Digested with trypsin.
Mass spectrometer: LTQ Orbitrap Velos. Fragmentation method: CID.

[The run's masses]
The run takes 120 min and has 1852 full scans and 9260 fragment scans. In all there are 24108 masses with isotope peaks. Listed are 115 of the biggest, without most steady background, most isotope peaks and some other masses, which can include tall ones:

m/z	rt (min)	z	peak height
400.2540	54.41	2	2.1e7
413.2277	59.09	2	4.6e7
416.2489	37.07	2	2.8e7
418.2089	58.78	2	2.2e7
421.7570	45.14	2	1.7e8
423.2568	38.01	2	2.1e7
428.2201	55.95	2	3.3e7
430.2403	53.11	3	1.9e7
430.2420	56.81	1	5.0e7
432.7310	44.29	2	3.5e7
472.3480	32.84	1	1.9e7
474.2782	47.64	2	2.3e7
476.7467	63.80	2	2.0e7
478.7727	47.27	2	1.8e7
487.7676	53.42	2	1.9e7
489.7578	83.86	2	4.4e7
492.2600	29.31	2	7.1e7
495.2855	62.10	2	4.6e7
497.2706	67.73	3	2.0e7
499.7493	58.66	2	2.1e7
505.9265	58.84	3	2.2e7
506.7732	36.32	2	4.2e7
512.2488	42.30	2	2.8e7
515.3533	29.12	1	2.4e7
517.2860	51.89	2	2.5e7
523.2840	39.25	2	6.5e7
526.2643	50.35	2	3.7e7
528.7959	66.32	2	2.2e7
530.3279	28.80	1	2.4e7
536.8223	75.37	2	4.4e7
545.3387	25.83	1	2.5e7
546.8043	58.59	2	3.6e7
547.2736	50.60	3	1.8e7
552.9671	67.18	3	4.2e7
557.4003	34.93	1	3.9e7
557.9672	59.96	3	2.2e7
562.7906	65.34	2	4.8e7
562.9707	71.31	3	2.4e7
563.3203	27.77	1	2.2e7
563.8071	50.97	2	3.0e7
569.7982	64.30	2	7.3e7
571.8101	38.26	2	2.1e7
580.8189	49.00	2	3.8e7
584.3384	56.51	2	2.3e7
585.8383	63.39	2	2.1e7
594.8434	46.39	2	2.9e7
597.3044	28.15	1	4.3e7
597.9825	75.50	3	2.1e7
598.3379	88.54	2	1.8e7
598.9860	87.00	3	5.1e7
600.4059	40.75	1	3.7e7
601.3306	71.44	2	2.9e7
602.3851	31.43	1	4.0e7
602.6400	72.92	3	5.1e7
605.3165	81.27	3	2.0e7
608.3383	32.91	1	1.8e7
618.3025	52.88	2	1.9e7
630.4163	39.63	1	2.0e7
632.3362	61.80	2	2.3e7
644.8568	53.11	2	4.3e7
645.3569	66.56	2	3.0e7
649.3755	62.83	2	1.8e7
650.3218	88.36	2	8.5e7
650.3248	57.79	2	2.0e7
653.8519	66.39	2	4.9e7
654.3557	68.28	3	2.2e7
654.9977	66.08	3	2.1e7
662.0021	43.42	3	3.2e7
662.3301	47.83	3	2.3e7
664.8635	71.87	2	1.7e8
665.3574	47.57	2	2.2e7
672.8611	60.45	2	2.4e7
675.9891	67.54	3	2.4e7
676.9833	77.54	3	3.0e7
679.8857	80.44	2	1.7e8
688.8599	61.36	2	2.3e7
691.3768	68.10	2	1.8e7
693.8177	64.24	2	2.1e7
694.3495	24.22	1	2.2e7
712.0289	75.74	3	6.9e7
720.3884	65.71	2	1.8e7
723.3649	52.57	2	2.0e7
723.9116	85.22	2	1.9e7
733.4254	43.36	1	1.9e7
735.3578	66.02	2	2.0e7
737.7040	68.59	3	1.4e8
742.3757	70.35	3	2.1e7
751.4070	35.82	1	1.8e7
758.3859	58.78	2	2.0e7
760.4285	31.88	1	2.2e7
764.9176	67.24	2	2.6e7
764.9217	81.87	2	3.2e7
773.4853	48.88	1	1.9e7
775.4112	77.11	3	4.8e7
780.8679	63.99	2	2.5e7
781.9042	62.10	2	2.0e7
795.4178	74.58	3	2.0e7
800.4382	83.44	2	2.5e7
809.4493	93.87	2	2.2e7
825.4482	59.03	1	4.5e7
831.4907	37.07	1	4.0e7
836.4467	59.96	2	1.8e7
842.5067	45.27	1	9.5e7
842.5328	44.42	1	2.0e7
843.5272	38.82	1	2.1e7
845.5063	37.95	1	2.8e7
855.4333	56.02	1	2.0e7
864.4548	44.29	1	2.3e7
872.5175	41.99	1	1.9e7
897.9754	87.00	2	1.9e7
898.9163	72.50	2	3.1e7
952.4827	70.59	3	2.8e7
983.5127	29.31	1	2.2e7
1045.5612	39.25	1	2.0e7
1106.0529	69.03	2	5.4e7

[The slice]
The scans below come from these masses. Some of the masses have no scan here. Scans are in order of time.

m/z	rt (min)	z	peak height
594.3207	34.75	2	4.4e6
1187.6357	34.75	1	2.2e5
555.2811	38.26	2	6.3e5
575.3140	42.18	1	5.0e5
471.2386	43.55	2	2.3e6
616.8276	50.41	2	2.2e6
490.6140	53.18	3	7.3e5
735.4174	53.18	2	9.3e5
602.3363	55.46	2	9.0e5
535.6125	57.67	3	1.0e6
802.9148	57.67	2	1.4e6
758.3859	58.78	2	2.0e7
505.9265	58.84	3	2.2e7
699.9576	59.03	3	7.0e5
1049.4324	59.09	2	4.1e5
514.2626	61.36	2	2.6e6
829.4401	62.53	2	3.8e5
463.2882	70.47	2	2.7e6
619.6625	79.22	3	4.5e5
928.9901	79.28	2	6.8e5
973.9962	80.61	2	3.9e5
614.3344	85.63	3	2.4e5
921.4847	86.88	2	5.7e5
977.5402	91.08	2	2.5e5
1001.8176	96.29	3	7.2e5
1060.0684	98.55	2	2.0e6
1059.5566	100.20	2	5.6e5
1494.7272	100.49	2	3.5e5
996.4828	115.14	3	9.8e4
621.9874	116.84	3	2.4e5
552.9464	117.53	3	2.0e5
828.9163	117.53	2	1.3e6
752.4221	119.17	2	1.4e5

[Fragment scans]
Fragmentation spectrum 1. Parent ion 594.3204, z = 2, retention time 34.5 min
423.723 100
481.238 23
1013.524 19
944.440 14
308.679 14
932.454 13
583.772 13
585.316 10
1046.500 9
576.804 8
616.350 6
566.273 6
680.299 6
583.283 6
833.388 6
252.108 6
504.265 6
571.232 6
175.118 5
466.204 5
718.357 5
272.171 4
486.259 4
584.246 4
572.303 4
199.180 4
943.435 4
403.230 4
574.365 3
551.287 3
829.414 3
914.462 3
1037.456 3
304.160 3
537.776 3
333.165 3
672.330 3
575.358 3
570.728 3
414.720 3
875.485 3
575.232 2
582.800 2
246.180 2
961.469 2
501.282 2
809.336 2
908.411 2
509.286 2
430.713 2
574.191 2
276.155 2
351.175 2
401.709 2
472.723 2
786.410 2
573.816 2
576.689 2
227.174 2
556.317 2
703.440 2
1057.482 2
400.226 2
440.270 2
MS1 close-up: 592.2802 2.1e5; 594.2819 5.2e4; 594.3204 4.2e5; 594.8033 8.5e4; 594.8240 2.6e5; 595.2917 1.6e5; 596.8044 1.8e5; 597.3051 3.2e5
Annotated peaks: 175.118 = y1+ +R, 304.160 = y2+ +E, 403.230 = y3+ +V, 616.350 = y5+ +GR, 308.679 = y5++, 423.723 = y7++ +TE, 961.469 = y8+ +D, 481.238 = y8++, 537.776 = y9++ +I, 227.174 = b2+ +II, 1013.524 = b9+, 829.414 = y7-NH3+, 414.720 = y7-H2O++, 944.440 = y8-NH3+, 472.723 = y8-NH3++, 199.180 = a2+, 585.316 = prec-H2O++
Plausible peptides:
* IIDTEGRVER (99%)

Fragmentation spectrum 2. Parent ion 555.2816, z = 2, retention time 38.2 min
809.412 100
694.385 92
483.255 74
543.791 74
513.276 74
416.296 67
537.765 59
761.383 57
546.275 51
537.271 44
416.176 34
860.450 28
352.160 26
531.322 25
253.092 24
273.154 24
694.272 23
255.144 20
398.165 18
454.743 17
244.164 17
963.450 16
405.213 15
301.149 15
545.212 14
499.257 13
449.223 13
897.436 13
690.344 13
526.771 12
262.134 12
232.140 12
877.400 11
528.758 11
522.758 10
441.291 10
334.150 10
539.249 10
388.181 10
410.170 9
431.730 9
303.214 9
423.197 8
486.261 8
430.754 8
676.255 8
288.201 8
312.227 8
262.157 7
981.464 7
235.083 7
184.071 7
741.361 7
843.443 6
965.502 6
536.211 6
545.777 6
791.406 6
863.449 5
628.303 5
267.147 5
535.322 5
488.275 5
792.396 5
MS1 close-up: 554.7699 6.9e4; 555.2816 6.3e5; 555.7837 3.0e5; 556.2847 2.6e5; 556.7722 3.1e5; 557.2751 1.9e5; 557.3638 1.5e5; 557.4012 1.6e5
Annotated peaks: 303.214 = y2+ +RK, 416.296 = y3+ +L, 531.322 = y4+ +D, 694.385 = y5+ +Y, 809.412 = y6+ +D, 405.213 = y6++, 454.743 = y7++ +V, 965.502 = y8+ +G, 483.255 = y8++, 526.771 = y9++ +S, 301.149 = b4+, 416.176 = b5+ +D, 694.272 = b7+ +YD, 963.450 = b9+ +LR, 791.406 = y6-H2O+, 184.071 = b3-H2O+, 398.165 = b5-H2O+, 676.255 = b7-H2O+, 273.154 = a4+, 388.181 = a5+, 546.275 = prec-H2O++
Plausible peptides:
* GSGVDYDLRK (99%)

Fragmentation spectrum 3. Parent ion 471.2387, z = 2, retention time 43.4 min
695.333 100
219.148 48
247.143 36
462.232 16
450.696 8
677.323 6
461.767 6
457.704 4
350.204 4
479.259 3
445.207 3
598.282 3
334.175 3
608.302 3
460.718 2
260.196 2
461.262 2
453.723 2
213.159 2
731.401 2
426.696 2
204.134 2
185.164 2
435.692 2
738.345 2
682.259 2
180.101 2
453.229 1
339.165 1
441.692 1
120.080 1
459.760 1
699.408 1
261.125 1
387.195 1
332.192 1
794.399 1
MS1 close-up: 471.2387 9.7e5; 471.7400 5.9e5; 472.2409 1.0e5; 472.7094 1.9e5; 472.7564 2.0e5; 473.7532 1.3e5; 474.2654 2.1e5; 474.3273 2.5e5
Annotated peaks: 204.134 = y2+ +GK, 332.192 = y3+ +Q, 479.259 = y4+ +F, 608.302 = y5+ +E, 695.333 = y6+ +S, 794.399 = y7+ +V, 247.143 = b2+ +FV, 334.175 = b3+ +S, 738.345 = b6+ +EFQ, 677.323 = y6-H2O+, 339.165 = y6-H2O++, 445.207 = b4-H2O+, 219.148 = a2+, 462.232 = prec-H2O++, 120.080 = Imm-F
Plausible peptides:
* FVSEFQGK (99%)

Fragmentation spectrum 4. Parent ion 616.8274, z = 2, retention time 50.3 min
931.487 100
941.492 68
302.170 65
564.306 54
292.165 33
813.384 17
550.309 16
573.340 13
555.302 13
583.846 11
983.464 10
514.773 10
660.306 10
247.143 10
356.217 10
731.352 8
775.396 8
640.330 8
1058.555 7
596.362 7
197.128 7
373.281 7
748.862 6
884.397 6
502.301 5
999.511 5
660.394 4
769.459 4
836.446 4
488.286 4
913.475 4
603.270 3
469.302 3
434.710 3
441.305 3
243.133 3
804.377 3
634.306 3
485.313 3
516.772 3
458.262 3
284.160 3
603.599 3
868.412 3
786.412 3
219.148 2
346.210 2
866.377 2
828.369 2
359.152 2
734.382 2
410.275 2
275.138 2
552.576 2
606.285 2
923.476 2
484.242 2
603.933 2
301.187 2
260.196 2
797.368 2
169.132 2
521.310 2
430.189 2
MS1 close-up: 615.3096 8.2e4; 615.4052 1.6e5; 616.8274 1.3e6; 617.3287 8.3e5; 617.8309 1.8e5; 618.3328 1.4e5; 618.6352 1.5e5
Annotated peaks: 302.170 = y3+ +PVS, 458.262 = y5+ +GV, 731.352 = y8+ +ASN[+0.9840], 941.492 = y10+ +PL, 292.165 = b2+ +YK, 502.301 = b4+ +PL, 573.340 = b5+ +A, 775.396 = b7+ +SN[+0.9840], 931.487 = b9+ +GV, 514.773 = b10++ +P, 564.306 = b11++ +V, 284.160 = y3-H2O+, 923.476 = y10-H2O+, 275.138 = b2-NH3+, 913.475 = b9-H2O+, 555.302 = b11-H2O++, 169.132 = int(VP-CO), 197.128 = int(VP), 359.152 = int(SN[+0.9840]GV), 410.275 = int(KPLA), 484.242 = int(PLASN[+0.9840])
Plausible peptides:
* YKPLASN[+0.9840]GVPVS (98%)

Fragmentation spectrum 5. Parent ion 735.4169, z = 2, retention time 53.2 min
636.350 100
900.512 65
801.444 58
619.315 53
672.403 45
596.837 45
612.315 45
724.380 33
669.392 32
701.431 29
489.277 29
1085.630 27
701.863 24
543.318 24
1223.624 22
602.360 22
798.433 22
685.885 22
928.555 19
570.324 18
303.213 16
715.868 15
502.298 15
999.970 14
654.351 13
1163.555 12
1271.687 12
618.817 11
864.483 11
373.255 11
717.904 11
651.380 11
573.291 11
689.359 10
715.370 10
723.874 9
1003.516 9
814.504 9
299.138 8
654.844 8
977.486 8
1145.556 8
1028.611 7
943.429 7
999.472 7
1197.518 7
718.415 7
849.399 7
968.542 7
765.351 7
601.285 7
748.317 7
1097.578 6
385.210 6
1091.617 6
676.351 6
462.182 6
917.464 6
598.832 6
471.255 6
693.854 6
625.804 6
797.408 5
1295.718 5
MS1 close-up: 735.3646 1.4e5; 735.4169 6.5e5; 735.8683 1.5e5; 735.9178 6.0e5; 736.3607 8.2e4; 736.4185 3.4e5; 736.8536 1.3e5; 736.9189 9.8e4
Annotated peaks: 373.255 = y3+ +VVR, 502.298 = y4+ +E, 672.403 = y6+ +GL, 801.444 = y7+ +Q[+0.9840], 900.512 = y8+ +V, 1028.611 = y9+ +K, 1085.630 = y10+ +G, 543.318 = y10++, 1271.687 = y12+ +GE, 636.350 = y12++, 685.885 = y13++ +V, 385.210 = b4+, 570.324 = b6+ +GK, 669.392 = b7+ +V, 798.433 = b8+ +Q[+0.9840], 968.542 = b10+ +GL, 1097.578 = b11+ +E, 598.832 = b12++ +V, 1295.718 = b13+ +V, 651.380 = b7-H2O+
Plausible peptides:
* VVGEGKVQ[+0.9840]GLEVVR (99%)

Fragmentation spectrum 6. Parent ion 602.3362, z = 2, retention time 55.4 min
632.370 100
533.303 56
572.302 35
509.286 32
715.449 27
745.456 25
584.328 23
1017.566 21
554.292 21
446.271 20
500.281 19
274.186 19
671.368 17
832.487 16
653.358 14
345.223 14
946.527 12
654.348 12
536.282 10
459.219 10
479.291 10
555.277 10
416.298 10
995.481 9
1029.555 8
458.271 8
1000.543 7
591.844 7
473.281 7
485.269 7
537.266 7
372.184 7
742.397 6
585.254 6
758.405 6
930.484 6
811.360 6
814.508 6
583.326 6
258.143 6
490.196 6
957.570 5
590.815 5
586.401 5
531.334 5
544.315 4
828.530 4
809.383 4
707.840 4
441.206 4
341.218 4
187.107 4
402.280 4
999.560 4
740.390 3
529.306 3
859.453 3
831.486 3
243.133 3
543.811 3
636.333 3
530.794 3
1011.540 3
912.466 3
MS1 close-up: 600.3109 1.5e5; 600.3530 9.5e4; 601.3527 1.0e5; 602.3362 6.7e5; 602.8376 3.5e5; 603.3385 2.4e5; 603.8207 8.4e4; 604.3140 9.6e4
Annotated peaks: 274.186 = y2+ +VR, 345.223 = y3+ +A, 446.271 = y4+ +T, 533.303 = y5+ +S, 632.370 = y6+ +V, 745.456 = y7+ +I, 832.487 = y8+ +S, 946.527 = y9+ +N, 1017.566 = y10+ +A, 509.286 = y10++, 187.107 = b2+ +SV, 258.143 = b3+ +A, 372.184 = b4+ +N, 459.219 = b5+ +S, 572.302 = b6+ +I, 671.368 = b7+ +V, 758.405 = b8+ +S, 859.453 = b9+ +T, 930.484 = b10+ +A, 1029.555 = b11+ +V, 999.560 = y10-H2O+, 1000.543 = y10-NH3+, 500.281 = y10-H2O++, 441.206 = b5-H2O+, 554.292 = b6-H2O+, 555.277 = b6-NH3+, 653.358 = b7-H2O+, 654.348 = b7-NH3+, 740.390 = b8-H2O+, 1011.540 = b11-H2O+
Plausible peptides:
* SVANSIVSTAVR (99%)

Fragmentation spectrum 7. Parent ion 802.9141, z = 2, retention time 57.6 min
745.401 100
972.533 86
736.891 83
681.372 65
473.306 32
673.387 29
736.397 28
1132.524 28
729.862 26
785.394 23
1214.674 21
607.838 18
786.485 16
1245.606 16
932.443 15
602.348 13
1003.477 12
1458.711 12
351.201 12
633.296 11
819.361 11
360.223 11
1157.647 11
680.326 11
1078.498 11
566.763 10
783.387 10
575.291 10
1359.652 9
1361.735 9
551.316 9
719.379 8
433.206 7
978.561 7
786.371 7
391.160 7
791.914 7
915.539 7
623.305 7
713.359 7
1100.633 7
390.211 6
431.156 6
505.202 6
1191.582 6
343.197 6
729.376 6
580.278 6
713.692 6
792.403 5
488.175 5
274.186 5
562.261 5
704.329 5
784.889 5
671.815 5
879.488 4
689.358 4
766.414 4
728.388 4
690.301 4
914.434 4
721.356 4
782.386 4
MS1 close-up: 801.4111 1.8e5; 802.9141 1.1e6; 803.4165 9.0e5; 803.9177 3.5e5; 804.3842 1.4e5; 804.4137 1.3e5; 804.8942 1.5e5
Annotated peaks: 360.223 = y3+ +NVK, 473.306 = y4+ +L, 602.348 = y5+ +E, 673.387 = y6+ +A, 972.533 = y9+ +GEI, 1100.633 = y10+ +K, 1157.647 = y11+ +G, 1214.674 = y12+ +G, 607.838 = y12++, 1361.735 = y13+ +F, 681.372 = y13++, 745.401 = y14++ +Q, 391.160 = b3+ +DQF, 505.202 = b5+ +GG, 633.296 = b6+ +K, 819.361 = b8+ +GE, 932.443 = b9+ +I, 1003.477 = b10+ +A, 1132.524 = b11+ +E, 566.763 = b11++, 1245.606 = b12+ +L, 623.305 = b12++, 1359.652 = b13+ +N, 680.326 = b13++, 1458.711 = b14+ +V, 729.862 = b14++, 343.197 = y3-NH3+, 736.397 = y14-H2O++, 736.891 = y14-NH3++, 431.156 = b4-NH3+, 488.175 = b5-NH3+, 914.434 = b9-H2O+, 671.815 = b13-NH3++, 721.356 = b14-NH3++, 390.211 = int(FGGK)
Plausible peptides:
* DQFGGKGEIAELNVK (99%)

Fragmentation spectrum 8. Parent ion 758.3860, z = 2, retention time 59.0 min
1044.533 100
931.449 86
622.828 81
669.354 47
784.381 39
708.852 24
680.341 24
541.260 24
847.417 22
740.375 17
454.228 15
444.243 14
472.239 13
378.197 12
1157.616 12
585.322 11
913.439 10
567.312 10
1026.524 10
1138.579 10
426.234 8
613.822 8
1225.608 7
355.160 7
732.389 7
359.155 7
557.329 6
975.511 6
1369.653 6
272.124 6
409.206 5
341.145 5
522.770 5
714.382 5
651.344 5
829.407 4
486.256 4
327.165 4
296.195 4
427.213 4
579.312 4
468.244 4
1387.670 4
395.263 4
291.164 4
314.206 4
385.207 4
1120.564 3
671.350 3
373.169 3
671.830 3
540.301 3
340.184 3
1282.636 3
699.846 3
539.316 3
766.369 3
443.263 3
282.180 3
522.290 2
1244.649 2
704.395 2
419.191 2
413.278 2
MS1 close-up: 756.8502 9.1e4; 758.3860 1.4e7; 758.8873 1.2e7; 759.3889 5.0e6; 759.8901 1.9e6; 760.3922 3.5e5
Annotated peaks: 291.164 = y3+ +GSK, 378.197 = y4+ +S, 541.260 = y5+ +Y, 669.354 = y6+ +K, 784.381 = y7+ +D, 931.449 = y8+ +F, 1044.533 = y9+ +L, 522.770 = y9++, 1157.616 = y10+ +I, 579.312 = y10++, 1244.649 = y11+ +S, 622.828 = y11++, 680.341 = y12++ +D, 708.852 = y13++ +G, 272.124 = b3+ +VGD, 359.155 = b4+ +S, 472.239 = b5+ +I, 585.322 = b6+ +L, 732.389 = b7+ +F, 847.417 = b8+ +D, 975.511 = b9+ +K, 1138.579 = b10+ +Y, 1225.608 = b11+ +S, 1282.636 = b12+ +G, 1369.653 = b13+ +S, 651.344 = y6-H2O+, 766.369 = y7-H2O+, 913.439 = y8-H2O+, 1026.524 = y9-H2O+, 613.822 = y11-H2O++, 671.830 = y12-NH3++, 699.846 = y13-H2O++, 341.145 = b4-H2O+, 454.228 = b5-H2O+, 567.312 = b6-H2O+, 714.382 = b7-H2O+, 829.407 = b8-H2O+, 1120.564 = b10-H2O+, 444.243 = a5+, 557.329 = a6+, 704.395 = a7+, 296.195 = int(SIL-H2O), 314.206 = int(SIL), 373.169 = int(GDSI)
Plausible peptides:
* VGDSILFDKYSGSK (99%)

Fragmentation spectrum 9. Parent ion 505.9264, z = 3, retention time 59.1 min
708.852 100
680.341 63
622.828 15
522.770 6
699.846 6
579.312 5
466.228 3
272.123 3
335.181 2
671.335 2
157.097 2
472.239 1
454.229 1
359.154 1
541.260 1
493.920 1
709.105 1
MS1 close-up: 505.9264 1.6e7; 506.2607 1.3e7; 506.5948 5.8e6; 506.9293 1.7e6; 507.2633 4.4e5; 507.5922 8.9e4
The same neutral mass as scan 8, in a different charge state and at about the same time. Recurring here: that scan's b4+, b5+, y5+, y9++, y10++, y11++, y12++ and y13++.
Annotated peaks: 541.260 = y5+, 335.181 = y6++ +K, 466.228 = y8++ +FD, 522.770 = y9++ +L, 579.312 = y10++ +I, 622.828 = y11++ +S, 680.341 = y12++ +D, 708.852 = y13++ +G, 157.097 = b2+ +VG, 272.123 = b3+ +D, 359.154 = b4+ +S, 472.239 = b5+ +I, 671.335 = y12-H2O++, 699.846 = y13-H2O++, 454.229 = b5-H2O+
Plausible peptides:
* VGDSILFDKYSGSK (99%)

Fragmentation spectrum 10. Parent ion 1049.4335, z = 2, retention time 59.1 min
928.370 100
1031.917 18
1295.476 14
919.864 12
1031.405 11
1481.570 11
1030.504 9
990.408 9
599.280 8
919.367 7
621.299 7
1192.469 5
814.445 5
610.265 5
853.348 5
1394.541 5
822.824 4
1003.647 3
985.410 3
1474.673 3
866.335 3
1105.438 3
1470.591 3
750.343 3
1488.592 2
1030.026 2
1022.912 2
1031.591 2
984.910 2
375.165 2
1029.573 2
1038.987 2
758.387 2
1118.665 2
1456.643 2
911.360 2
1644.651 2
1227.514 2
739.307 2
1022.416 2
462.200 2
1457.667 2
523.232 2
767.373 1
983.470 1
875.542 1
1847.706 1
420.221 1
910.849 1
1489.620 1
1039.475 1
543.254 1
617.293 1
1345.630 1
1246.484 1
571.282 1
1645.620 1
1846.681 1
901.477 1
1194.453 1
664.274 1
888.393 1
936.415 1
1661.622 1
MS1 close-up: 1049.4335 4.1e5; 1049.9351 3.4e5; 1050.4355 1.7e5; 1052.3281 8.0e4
Annotated peaks: 420.221 = y3+ +WSK, 523.232 = y4+ +C, 610.265 = y5+ +S, 739.307 = y6+ +E, 853.348 = y7+ +N, 990.408 = y8+ +H, 1105.438 = y9+ +D, 1192.469 = y10+ +S, 1295.476 = y11+ +C, 1394.541 = y12+ +V, 1481.570 = y13+ +S, 1644.651 = y14+ +Y, 822.824 = y14++, 928.370 = y16++ +PN, 984.910 = y17++ +I, 617.293 = b5+, 1488.592 = b13+, 919.367 = y16-H2O++, 919.864 = y16-NH3++, 599.280 = b5-H2O+, 888.393 = b8-H2O+, 1227.514 = b11-H2O+, 1470.591 = b13-H2O+, 1661.622 = b15-NH3+, 1847.706 = b16-NH3+, 375.165 = int(PNY), 462.200 = int(PNYS), 664.274 = int(PNYSVC), 985.410 = y17++ isotope
Plausible peptides:
* EIPNYSVCSDHNESCWSK (99%)

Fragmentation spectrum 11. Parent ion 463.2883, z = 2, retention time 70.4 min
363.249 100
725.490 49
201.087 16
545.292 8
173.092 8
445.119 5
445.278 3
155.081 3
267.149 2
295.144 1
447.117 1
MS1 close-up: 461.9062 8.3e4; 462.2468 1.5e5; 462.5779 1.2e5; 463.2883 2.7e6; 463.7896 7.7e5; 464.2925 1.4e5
Annotated peaks: 725.490 = y7+, 363.249 = y7++, 201.087 = b2+ +AE, 173.092 = a2+
Plausible peptides:
* AEPLAALLK (60%)
* none of these (40%)

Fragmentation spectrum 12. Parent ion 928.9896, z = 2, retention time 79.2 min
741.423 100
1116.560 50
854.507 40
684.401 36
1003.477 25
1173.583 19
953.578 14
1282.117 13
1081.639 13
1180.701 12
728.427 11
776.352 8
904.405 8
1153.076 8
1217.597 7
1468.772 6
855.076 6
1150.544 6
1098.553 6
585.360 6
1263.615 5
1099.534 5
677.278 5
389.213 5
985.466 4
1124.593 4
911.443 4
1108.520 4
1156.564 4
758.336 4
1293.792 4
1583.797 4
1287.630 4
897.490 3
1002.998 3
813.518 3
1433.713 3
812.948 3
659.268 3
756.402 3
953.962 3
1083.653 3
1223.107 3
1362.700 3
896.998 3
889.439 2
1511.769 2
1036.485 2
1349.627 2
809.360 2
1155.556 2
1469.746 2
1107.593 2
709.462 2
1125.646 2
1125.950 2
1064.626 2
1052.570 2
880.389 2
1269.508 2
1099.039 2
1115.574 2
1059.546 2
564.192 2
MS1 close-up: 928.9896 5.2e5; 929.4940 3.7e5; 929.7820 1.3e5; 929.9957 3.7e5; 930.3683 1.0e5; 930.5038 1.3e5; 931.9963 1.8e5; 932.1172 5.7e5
Annotated peaks: 389.213 = y3+ +DVR, 684.401 = y6+ +PVV, 741.423 = y7+ +G, 854.507 = y8+ +I, 953.578 = y9+ +V, 1081.639 = y10+ +Q, 1180.701 = y11+ +V, 1293.792 = y12+ +I, 564.192 = b5+, 677.278 = b6+ +I, 776.352 = b7+ +V, 904.405 = b8+ +Q, 1003.477 = b9+ +V, 1116.560 = b10+ +I, 1173.583 = b11+ +G, 1468.772 = b14+ +PVV, 1583.797 = b15+ +D, 659.268 = b6-H2O+, 758.336 = b7-H2O+, 985.466 = b9-H2O+, 1098.553 = b10-H2O+, 1099.534 = b10-NH3+, 1155.556 = b11-H2O+, 1156.564 = b11-NH3+, 896.998 = prec-CH4SO++
Plausible peptides:
* M[+15.9949]ETGEIVQVIGPVVDVR (99%)

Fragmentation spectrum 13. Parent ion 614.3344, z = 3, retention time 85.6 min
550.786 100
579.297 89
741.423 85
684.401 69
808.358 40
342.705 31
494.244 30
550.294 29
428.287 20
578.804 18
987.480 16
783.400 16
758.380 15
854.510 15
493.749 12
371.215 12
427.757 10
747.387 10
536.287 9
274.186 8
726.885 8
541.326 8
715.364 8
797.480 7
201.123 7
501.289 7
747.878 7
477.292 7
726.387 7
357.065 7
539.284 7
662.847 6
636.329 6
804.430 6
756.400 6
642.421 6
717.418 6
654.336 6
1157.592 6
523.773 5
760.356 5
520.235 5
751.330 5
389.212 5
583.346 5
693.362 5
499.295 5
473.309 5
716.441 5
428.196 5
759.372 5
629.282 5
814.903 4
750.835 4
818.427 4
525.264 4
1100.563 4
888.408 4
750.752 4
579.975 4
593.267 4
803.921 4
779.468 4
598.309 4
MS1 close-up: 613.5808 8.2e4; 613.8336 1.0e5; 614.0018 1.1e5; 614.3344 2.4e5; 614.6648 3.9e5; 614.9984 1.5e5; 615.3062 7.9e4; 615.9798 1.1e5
Compared with scan 12, the neutral mass is about 15.98 Da lighter. The peaks in common include that scan's y3+, y6+, y7+ and y8+. Shifted by that mass: scan 12's b7+ to 760.356, b8+ to 888.408, b9+ to 987.480, b10+ to 1100.563, b11+ to 1157.592.
Annotated peaks: 274.186 = y2+ +VR, 389.212 = y3+ +D, 684.401 = y6+ +PVV, 342.705 = y6++, 741.423 = y7+ +G, 371.215 = y7++, 854.510 = y8+ +I, 427.757 = y8++, 477.292 = y9++ +V, 541.326 = y10++ +Q, 760.356 = b7+, 888.408 = b8+ +Q, 987.480 = b9+ +V, 1100.563 = b10+ +I, 1157.592 = b11+ +G
Plausible peptides:
* METGEIVQVIGPVVDVR (90%)

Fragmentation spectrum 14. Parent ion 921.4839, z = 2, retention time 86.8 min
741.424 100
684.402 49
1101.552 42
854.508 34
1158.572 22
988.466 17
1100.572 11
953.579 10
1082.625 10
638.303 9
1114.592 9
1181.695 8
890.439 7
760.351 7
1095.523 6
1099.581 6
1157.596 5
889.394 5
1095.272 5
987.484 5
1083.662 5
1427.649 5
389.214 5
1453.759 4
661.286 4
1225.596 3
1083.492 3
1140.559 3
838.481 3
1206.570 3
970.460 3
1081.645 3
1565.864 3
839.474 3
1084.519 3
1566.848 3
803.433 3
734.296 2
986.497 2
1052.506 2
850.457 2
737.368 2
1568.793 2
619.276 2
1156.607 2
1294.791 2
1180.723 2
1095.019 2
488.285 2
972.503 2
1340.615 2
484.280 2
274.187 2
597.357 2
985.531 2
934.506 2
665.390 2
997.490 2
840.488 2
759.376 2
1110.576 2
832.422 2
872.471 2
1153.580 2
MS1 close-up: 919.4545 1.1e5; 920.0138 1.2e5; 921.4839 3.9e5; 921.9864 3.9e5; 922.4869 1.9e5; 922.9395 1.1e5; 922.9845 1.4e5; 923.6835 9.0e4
Compared with scan 13, the neutral mass is about 0.97 Da heavier. The peaks in common include that scan's b7+, y2+, y3+, y6+, y7+ and y8+. Shifted by that mass: that scan's b8+ to 889.394, b9+ to 988.466, b10+ to 1101.552, b11+ to 1158.572.
Annotated peaks: 274.187 = y2+ +VR, 389.214 = y3+ +D, 488.285 = y4+ +V, 684.402 = y6+ +PV, 741.424 = y7+ +G, 854.508 = y8+ +I, 953.579 = y9+ +V, 1082.625 = y10+ +Q[+0.9840], 1181.695 = y11+ +V, 1294.791 = y12+ +I, 661.286 = b6+, 760.351 = b7+ +V, 889.394 = b8+ +Q[+0.9840], 988.466 = b9+ +V, 1101.552 = b10+ +I, 1158.572 = b11+ +G, 1453.759 = b14+ +PVV, 1568.793 = b15+ +D, 970.460 = b9-H2O+, 1084.519 = b10-NH3+, 1140.559 = b11-H2O+
Plausible peptides:
* METGEIVQ[+0.9840]VIGPVVDVR (99%)

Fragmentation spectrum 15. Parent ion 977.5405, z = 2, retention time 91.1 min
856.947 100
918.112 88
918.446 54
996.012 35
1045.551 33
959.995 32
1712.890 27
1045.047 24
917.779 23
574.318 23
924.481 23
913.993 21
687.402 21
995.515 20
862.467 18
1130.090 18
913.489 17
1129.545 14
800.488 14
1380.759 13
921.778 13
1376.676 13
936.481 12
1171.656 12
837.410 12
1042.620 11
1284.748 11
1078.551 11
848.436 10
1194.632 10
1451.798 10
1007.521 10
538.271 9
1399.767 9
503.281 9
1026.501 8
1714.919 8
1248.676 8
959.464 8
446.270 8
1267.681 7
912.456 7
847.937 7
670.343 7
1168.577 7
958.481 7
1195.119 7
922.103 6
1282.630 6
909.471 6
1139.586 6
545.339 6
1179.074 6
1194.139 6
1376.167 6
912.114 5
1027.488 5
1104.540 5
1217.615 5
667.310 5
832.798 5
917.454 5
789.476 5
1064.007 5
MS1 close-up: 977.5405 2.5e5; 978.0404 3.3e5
Annotated peaks: 503.281 = y4+, 574.318 = y5+ +A, 687.402 = y6+ +I, 800.488 = y7+ +L, 1042.620 = y9+ +EL, 1171.656 = y10+ +E, 1284.748 = y11+ +L, 1399.767 = y12+ +D, 1712.890 = y15+ +PSQ[+0.9840], 856.947 = y15++, 913.489 = y16++ +I, 670.343 = b6+, 912.456 = b8+ +LE, 1267.681 = b11+ +ELL, 1380.759 = b12+ +I, 1451.798 = b13+ +A, 847.937 = y15-H2O++, 848.436 = y15-NH3++, 913.993 = y16++ isotope
Plausible peptides:
* KIPSQ[+0.9840]DLEELLIAQVEK (95%)

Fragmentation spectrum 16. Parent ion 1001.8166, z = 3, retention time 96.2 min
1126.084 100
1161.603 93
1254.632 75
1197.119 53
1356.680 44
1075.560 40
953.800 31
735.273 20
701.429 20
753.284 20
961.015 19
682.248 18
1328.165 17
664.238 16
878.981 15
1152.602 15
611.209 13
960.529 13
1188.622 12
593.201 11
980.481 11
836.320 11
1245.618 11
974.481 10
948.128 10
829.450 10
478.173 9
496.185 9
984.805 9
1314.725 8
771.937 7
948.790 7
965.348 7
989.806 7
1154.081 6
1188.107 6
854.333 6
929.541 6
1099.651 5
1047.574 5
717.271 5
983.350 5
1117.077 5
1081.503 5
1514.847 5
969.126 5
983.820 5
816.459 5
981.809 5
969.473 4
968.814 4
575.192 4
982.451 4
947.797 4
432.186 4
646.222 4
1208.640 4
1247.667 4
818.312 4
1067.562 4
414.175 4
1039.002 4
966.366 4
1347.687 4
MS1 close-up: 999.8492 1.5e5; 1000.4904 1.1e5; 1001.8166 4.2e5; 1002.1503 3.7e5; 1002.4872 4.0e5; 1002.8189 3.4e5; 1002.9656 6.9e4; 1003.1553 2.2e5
Annotated peaks: 701.429 = y6+, 816.459 = y7+ +D, 929.541 = y8+ +I, 1099.651 = y10+ +GI, 771.937 = y14++, 829.450 = y15++ +D, 878.981 = y16++ +V, 1075.560 = y19++ +ETY, 1126.084 = y20++ +T, 1161.603 = y21++ +A, 1197.119 = y22++ +A, 1254.632 = y23++ +D, 1328.165 = y24++ +F, 1356.680 = y25++ +G, 953.800 = y26+++ +M[+15.9949], 496.185 = b5+, 611.209 = b6+ +D, 682.248 = b7+ +A, 753.284 = b8+ +A, 854.333 = b9+ +T, 1117.077 = y20-H2O++, 1152.602 = y21-H2O++, 1188.107 = y22-H2O++, 1245.618 = y23-H2O++, 1347.687 = y25-H2O++, 432.186 = b5-CH4SO+, 478.173 = b5-H2O+, 593.201 = b6-H2O+, 664.238 = b7-H2O+, 735.273 = b8-H2O+, 836.320 = b9-H2O+, 980.481 = prec-CH4SO+++
Plausible peptides:
* GSM[+15.9949]GFDAATETYVDMIQAGIIDPTKVTR (99%)

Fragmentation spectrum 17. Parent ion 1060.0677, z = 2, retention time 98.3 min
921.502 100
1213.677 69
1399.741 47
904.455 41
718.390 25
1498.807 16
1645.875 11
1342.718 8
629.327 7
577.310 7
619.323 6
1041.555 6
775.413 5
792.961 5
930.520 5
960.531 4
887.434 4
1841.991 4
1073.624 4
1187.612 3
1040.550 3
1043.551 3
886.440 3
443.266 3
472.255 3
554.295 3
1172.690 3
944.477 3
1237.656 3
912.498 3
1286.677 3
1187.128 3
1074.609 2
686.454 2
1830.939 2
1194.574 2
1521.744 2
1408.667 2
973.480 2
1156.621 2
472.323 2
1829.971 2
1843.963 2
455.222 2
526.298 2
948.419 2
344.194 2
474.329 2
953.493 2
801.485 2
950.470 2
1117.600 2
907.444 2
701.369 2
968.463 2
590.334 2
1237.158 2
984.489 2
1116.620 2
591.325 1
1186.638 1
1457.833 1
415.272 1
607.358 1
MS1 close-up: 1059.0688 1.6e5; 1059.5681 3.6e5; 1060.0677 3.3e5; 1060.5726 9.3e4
Annotated peaks: 472.323 = y4+, 686.454 = y6+ +TI, 801.485 = y7+ +D, 930.520 = y8+ +E, 1116.620 = y10+ +SV, 1213.677 = y11+ +P, 1342.718 = y12+ +E, 1399.741 = y13+ +G, 1498.807 = y14+ +V, 1645.875 = y15+ +F, 1841.991 = y17+ +PV, 921.502 = y17++, 472.255 = b4+, 619.323 = b5+ +F, 718.390 = b6+ +V, 775.413 = b7+ +G, 904.455 = b8+ +E, 1187.612 = b11+ +PSV, 701.369 = b6-NH3+, 886.440 = b8-H2O+, 887.434 = b8-NH3+, 984.489 = b9-NH3+, 591.325 = a5+, 344.194 = int(PVF), 443.266 = int(PVFV), 629.327 = int(PVFVGE)
Plausible peptides:
* FQPVFVGEPSVEDTIAILR selected as M+2 (99%)

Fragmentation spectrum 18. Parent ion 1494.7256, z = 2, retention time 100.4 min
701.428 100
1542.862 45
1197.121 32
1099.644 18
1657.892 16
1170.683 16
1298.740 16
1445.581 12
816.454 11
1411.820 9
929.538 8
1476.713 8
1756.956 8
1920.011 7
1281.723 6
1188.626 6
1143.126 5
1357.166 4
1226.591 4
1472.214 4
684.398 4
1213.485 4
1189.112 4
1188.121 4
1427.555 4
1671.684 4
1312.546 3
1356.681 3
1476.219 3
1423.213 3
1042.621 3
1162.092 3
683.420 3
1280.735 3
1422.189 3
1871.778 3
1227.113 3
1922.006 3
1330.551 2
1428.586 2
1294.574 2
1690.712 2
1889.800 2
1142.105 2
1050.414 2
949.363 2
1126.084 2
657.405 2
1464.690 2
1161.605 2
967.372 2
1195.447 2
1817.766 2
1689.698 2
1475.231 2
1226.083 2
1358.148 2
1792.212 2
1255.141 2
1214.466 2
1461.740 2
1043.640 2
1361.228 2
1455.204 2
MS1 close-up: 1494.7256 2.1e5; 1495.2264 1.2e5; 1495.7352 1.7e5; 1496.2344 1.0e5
Annotated peaks: 701.428 = y6+, 816.454 = y7+ +D, 929.538 = y8+ +I, 1042.621 = y9+ +I, 1099.644 = y10+ +G, 1170.683 = y11+ +A, 1298.740 = y12+ +Q, 1411.820 = y13+ +I, 1542.862 = y14+ +M, 1657.892 = y15+ +D, 1756.956 = y16+ +V, 1920.011 = y17+ +Y, 1126.084 = y20++ +TET, 1161.605 = y21++ +A, 1197.121 = y22++ +A, 1356.681 = y25++ +GFD, 1422.189 = y26++ +M, 967.372 = b10+, 1330.551 = b13+ +TYV, 1445.581 = b14+ +D, 1689.698 = b16+ +MI, 1817.766 = b17+ +Q, 683.420 = y6-H2O+, 684.398 = y6-NH3+, 1280.735 = y12-H2O+, 1281.723 = y12-NH3+, 1188.121 = y22-H2O++, 949.363 = b10-H2O+, 1050.414 = b11-H2O+, 1213.485 = b12-H2O+, 1312.546 = b13-H2O+, 1671.684 = b16-H2O+, 1871.778 = b18-NH3+, 1188.626 = y22-H2O++ isotope, 1690.712 = b16+ isotope
Plausible peptides:
* GSMGFDAATETYVDMIQAGIIDPTKVTR selected as M+1 (99%)

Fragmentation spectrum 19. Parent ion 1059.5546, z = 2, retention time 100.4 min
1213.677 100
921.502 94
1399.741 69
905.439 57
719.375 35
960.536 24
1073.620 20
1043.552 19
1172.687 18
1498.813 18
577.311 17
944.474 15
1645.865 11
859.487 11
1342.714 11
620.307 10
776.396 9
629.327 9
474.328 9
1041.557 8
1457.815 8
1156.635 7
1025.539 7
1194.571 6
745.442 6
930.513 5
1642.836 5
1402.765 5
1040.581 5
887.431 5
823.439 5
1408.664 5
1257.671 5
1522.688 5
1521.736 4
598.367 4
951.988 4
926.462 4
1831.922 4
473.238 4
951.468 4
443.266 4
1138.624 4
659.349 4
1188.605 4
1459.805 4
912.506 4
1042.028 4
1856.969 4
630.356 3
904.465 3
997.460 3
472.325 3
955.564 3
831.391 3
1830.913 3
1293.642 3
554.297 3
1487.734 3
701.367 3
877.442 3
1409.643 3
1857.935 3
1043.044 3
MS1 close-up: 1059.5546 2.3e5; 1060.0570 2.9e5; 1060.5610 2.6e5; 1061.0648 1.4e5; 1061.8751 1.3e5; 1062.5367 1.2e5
Annotated peaks: 472.325 = y4+, 1213.677 = y11+, 1342.714 = y12+ +E, 1399.741 = y13+ +G, 1498.813 = y14+ +V, 1645.865 = y15+ +F, 823.439 = y15++, 921.502 = y17++ +PV, 473.238 = b4+, 620.307 = b5+ +F, 719.375 = b6+ +V, 776.396 = b7+ +G, 905.439 = b8+ +E, 1830.913 = b17+, 912.506 = y8-H2O+, 701.367 = b6-H2O+, 887.431 = b8-H2O+, 877.442 = a8+, 443.266 = int(PVFV), 629.327 = int(PVFVGE), 1831.922 = b17+ isotope
Plausible peptides:
* FQ[+0.9840]PVFVGEPSVEDTIAILR (98%)

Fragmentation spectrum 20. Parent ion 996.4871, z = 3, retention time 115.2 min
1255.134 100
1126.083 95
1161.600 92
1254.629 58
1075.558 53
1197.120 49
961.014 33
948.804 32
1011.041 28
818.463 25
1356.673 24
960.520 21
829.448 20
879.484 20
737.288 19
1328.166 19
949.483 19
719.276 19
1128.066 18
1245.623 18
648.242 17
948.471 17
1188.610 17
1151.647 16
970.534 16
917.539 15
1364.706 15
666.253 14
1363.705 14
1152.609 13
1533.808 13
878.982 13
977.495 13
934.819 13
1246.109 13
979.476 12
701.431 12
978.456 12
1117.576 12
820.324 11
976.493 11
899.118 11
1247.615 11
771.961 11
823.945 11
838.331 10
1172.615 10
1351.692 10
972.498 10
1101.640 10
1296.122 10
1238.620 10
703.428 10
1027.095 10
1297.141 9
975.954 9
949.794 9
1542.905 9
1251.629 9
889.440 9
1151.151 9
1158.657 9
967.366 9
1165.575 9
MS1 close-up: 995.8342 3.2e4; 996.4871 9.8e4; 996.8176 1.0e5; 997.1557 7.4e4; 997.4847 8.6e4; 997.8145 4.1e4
Compared with scan 16, the neutral mass is about 15.99 Da lighter. Shared peaks include scan 16's y15++, y16++, y19++, y20++, y21++, y22++, y23++ and y24++. Shifted by that mass, divided by the ion's charge: that scan's b7+ to 666.253, b8+ to 737.288, b9+ to 838.331, y26+++ to 948.471.
Annotated peaks: 701.431 = y6+, 829.448 = y15++, 878.982 = y16++ +V, 960.520 = y17++ +Y, 1011.041 = y18++ +T, 1075.558 = y19++ +E, 1126.083 = y20++ +T, 1161.600 = y21++ +A, 1197.120 = y22++ +A, 1254.629 = y23++ +D, 1328.166 = y24++ +F, 948.471 = y26+++ +MG, 666.253 = b7+, 737.288 = b8+ +A, 838.331 = b9+ +T, 1117.576 = y20-NH3++, 1152.609 = y21-H2O++, 1188.610 = y22-NH3++, 1245.623 = y23-H2O++, 1246.109 = y23-NH3++, 648.242 = b7-H2O+, 719.276 = b8-H2O+, 820.324 = b9-H2O+, 879.484 = y16++ isotope, 948.804 = y26+++ isotope, 961.014 = y17++ isotope, 1255.134 = y23++ isotope
Plausible peptides:
* GSMGFDAATETYVDMIQAGIIDPTKVTR (90%)

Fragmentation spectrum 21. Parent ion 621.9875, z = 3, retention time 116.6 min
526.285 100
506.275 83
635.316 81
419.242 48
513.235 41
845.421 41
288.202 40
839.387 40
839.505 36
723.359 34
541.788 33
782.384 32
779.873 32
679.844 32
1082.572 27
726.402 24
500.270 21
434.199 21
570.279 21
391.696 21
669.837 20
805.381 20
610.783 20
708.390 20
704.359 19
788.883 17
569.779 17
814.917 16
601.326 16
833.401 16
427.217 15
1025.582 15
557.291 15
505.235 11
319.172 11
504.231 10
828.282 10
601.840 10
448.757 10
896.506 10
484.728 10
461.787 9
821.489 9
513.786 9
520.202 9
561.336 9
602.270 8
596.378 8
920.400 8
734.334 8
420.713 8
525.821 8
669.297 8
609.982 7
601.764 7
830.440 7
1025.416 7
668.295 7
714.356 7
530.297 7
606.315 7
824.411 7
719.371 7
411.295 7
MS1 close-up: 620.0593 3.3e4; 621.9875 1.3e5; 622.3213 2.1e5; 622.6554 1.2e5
Annotated peaks: 288.202 = y2+ +LR, 419.242 = y3+ +M, 506.275 = y4+ +S, 635.316 = y5+ +E, 782.384 = y6+ +F, 391.696 = y6++, 484.728 = y8++ +Q[+0.9840]G, 513.235 = y9++ +G, 569.779 = y10++ +L, 669.837 = y12++ +SL, 719.371 = y13++ +V, 427.217 = b4+, 526.285 = b5+ +V, 726.402 = b7+ +SL, 896.506 = b9+ +LG, 1082.572 = b11+ +Q[+0.9840]G, 504.231 = y9-H2O++, 708.390 = b7-H2O+, 570.279 = y10++ isotope
Plausible peptides:
* SPEIVSLLGQ[+0.9840]GFESMLR (95%)

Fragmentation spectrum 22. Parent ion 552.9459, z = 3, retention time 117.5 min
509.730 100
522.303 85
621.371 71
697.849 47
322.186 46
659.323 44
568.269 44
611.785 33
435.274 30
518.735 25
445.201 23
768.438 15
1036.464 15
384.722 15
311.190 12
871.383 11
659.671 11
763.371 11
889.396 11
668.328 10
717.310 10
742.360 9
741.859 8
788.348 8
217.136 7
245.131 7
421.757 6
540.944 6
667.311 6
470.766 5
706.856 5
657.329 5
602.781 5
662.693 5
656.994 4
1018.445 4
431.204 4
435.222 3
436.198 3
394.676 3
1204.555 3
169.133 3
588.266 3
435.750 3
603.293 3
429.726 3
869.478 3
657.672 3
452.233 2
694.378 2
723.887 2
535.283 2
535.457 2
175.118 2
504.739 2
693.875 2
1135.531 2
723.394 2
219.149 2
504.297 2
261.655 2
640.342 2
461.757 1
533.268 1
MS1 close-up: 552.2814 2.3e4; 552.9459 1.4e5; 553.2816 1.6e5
Annotated peaks: 175.118 = y1+ +R, 322.186 = y2+ +F, 435.274 = y3+ +L, 522.303 = y4+ +S, 261.655 = y4++, 621.371 = y5+ +V, 311.190 = y5++, 768.438 = y6+ +F, 384.722 = y6++, 869.478 = y7+ +T, 470.766 = y8++ +A, 535.283 = y9++ +E, 706.856 = y12++ +DDL, 245.131 = b2+ +IM, 588.266 = b5+ +DDL, 717.310 = b6+ +E, 788.348 = b7+ +A, 889.396 = b8+ +T, 1036.464 = b9+ +F, 1135.531 = b10+ +V, 504.297 = y4-H2O+, 461.757 = y8-H2O++, 640.342 = y11-H2O++, 697.849 = y12-H2O++, 763.371 = y13-H2O++, 871.383 = b8-H2O+, 1018.445 = b9-H2O+, 1204.555 = b11-H2O+, 217.136 = a2+, 435.222 = int(TFVS)
Plausible peptides:
* IMDDLEATFVSLFR (99%)

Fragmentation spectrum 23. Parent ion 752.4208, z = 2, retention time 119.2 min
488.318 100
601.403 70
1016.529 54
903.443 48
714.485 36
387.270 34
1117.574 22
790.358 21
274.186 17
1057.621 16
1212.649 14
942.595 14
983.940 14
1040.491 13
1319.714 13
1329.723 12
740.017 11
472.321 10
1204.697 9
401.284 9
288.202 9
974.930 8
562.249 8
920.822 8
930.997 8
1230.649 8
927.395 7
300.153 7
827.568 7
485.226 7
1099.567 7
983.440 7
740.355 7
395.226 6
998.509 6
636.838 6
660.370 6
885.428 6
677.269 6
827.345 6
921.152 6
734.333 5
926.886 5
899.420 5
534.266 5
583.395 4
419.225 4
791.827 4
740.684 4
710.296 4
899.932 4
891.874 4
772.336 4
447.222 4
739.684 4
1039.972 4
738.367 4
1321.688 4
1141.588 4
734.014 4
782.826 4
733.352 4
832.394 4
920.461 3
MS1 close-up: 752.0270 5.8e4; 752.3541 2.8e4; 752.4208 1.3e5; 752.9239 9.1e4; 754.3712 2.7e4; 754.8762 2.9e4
Annotated peaks: 274.186 = y2+ +VR, 387.270 = y3+ +L, 488.318 = y4+ +T, 601.403 = y5+ +L, 714.485 = y6+ +L, 827.568 = y7+ +L, 942.595 = y8+ +D, 1057.621 = y9+ +D, 1204.697 = y10+ +F, 1319.714 = y11+ +D, 300.153 = b3+ +ALD, 447.222 = b4+ +F, 562.249 = b5+ +D, 677.269 = b6+ +D, 790.358 = b7+ +L, 903.443 = b8+ +L, 1016.529 = b9+ +L, 1117.574 = b10+ +T, 1230.649 = b11+ +L, 1329.723 = b12+ +V, 583.395 = y5-H2O+, 885.428 = b8-H2O+, 998.509 = b9-H2O+, 1099.567 = b10-H2O+, 1212.649 = b11-H2O+, 419.225 = a4+
Plausible peptides:
* ALDFDDLLLTLVR (99%)

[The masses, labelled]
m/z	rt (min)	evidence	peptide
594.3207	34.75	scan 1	IIDTEGRVER
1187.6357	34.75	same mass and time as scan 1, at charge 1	IIDTEGRVER
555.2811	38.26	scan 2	GSGVDYDLRK
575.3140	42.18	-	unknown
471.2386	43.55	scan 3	FVSEFQGK
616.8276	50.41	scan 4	YKPLASN[+0.9840]GVPVS
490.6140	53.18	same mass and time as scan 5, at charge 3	VVGEGKVQ[+0.9840]GLEVVR
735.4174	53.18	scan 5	VVGEGKVQ[+0.9840]GLEVVR
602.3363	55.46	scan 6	SVANSIVSTAVR
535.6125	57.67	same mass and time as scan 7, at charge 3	DQFGGKGEIAELNVK
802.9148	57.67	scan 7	DQFGGKGEIAELNVK
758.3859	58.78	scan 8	VGDSILFDKYSGSK
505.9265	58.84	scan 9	VGDSILFDKYSGSK
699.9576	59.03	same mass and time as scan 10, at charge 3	EIPNYSVCSDHNESCWSK
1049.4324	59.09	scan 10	EIPNYSVCSDHNESCWSK
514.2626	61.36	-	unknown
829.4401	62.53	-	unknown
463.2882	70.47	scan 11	AEPLAALLK (uncertain)
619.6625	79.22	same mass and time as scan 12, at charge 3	M[+15.9949]ETGEIVQVIGPVVDVR
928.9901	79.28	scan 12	M[+15.9949]ETGEIVQVIGPVVDVR
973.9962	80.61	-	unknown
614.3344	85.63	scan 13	METGEIVQVIGPVVDVR
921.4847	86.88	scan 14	METGEIVQ[+0.9840]VIGPVVDVR
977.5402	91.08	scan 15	KIPSQ[+0.9840]DLEELLIAQVEK
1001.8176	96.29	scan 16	GSM[+15.9949]GFDAATETYVDMIQAGIIDPTKVTR
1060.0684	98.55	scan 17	FQPVFVGEPSVEDTIAILR selected as M+2
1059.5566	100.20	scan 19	FQ[+0.9840]PVFVGEPSVEDTIAILR
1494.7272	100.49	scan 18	GSMGFDAATETYVDMIQAGIIDPTKVTR selected as M+1
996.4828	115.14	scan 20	GSMGFDAATETYVDMIQAGIIDPTKVTR
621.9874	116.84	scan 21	SPEIVSLLGQ[+0.9840]GFESMLR
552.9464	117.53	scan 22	IMDDLEATFVSLFR
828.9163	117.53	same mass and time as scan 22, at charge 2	IMDDLEATFVSLFR
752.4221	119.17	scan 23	ALDFDDLLLTLVR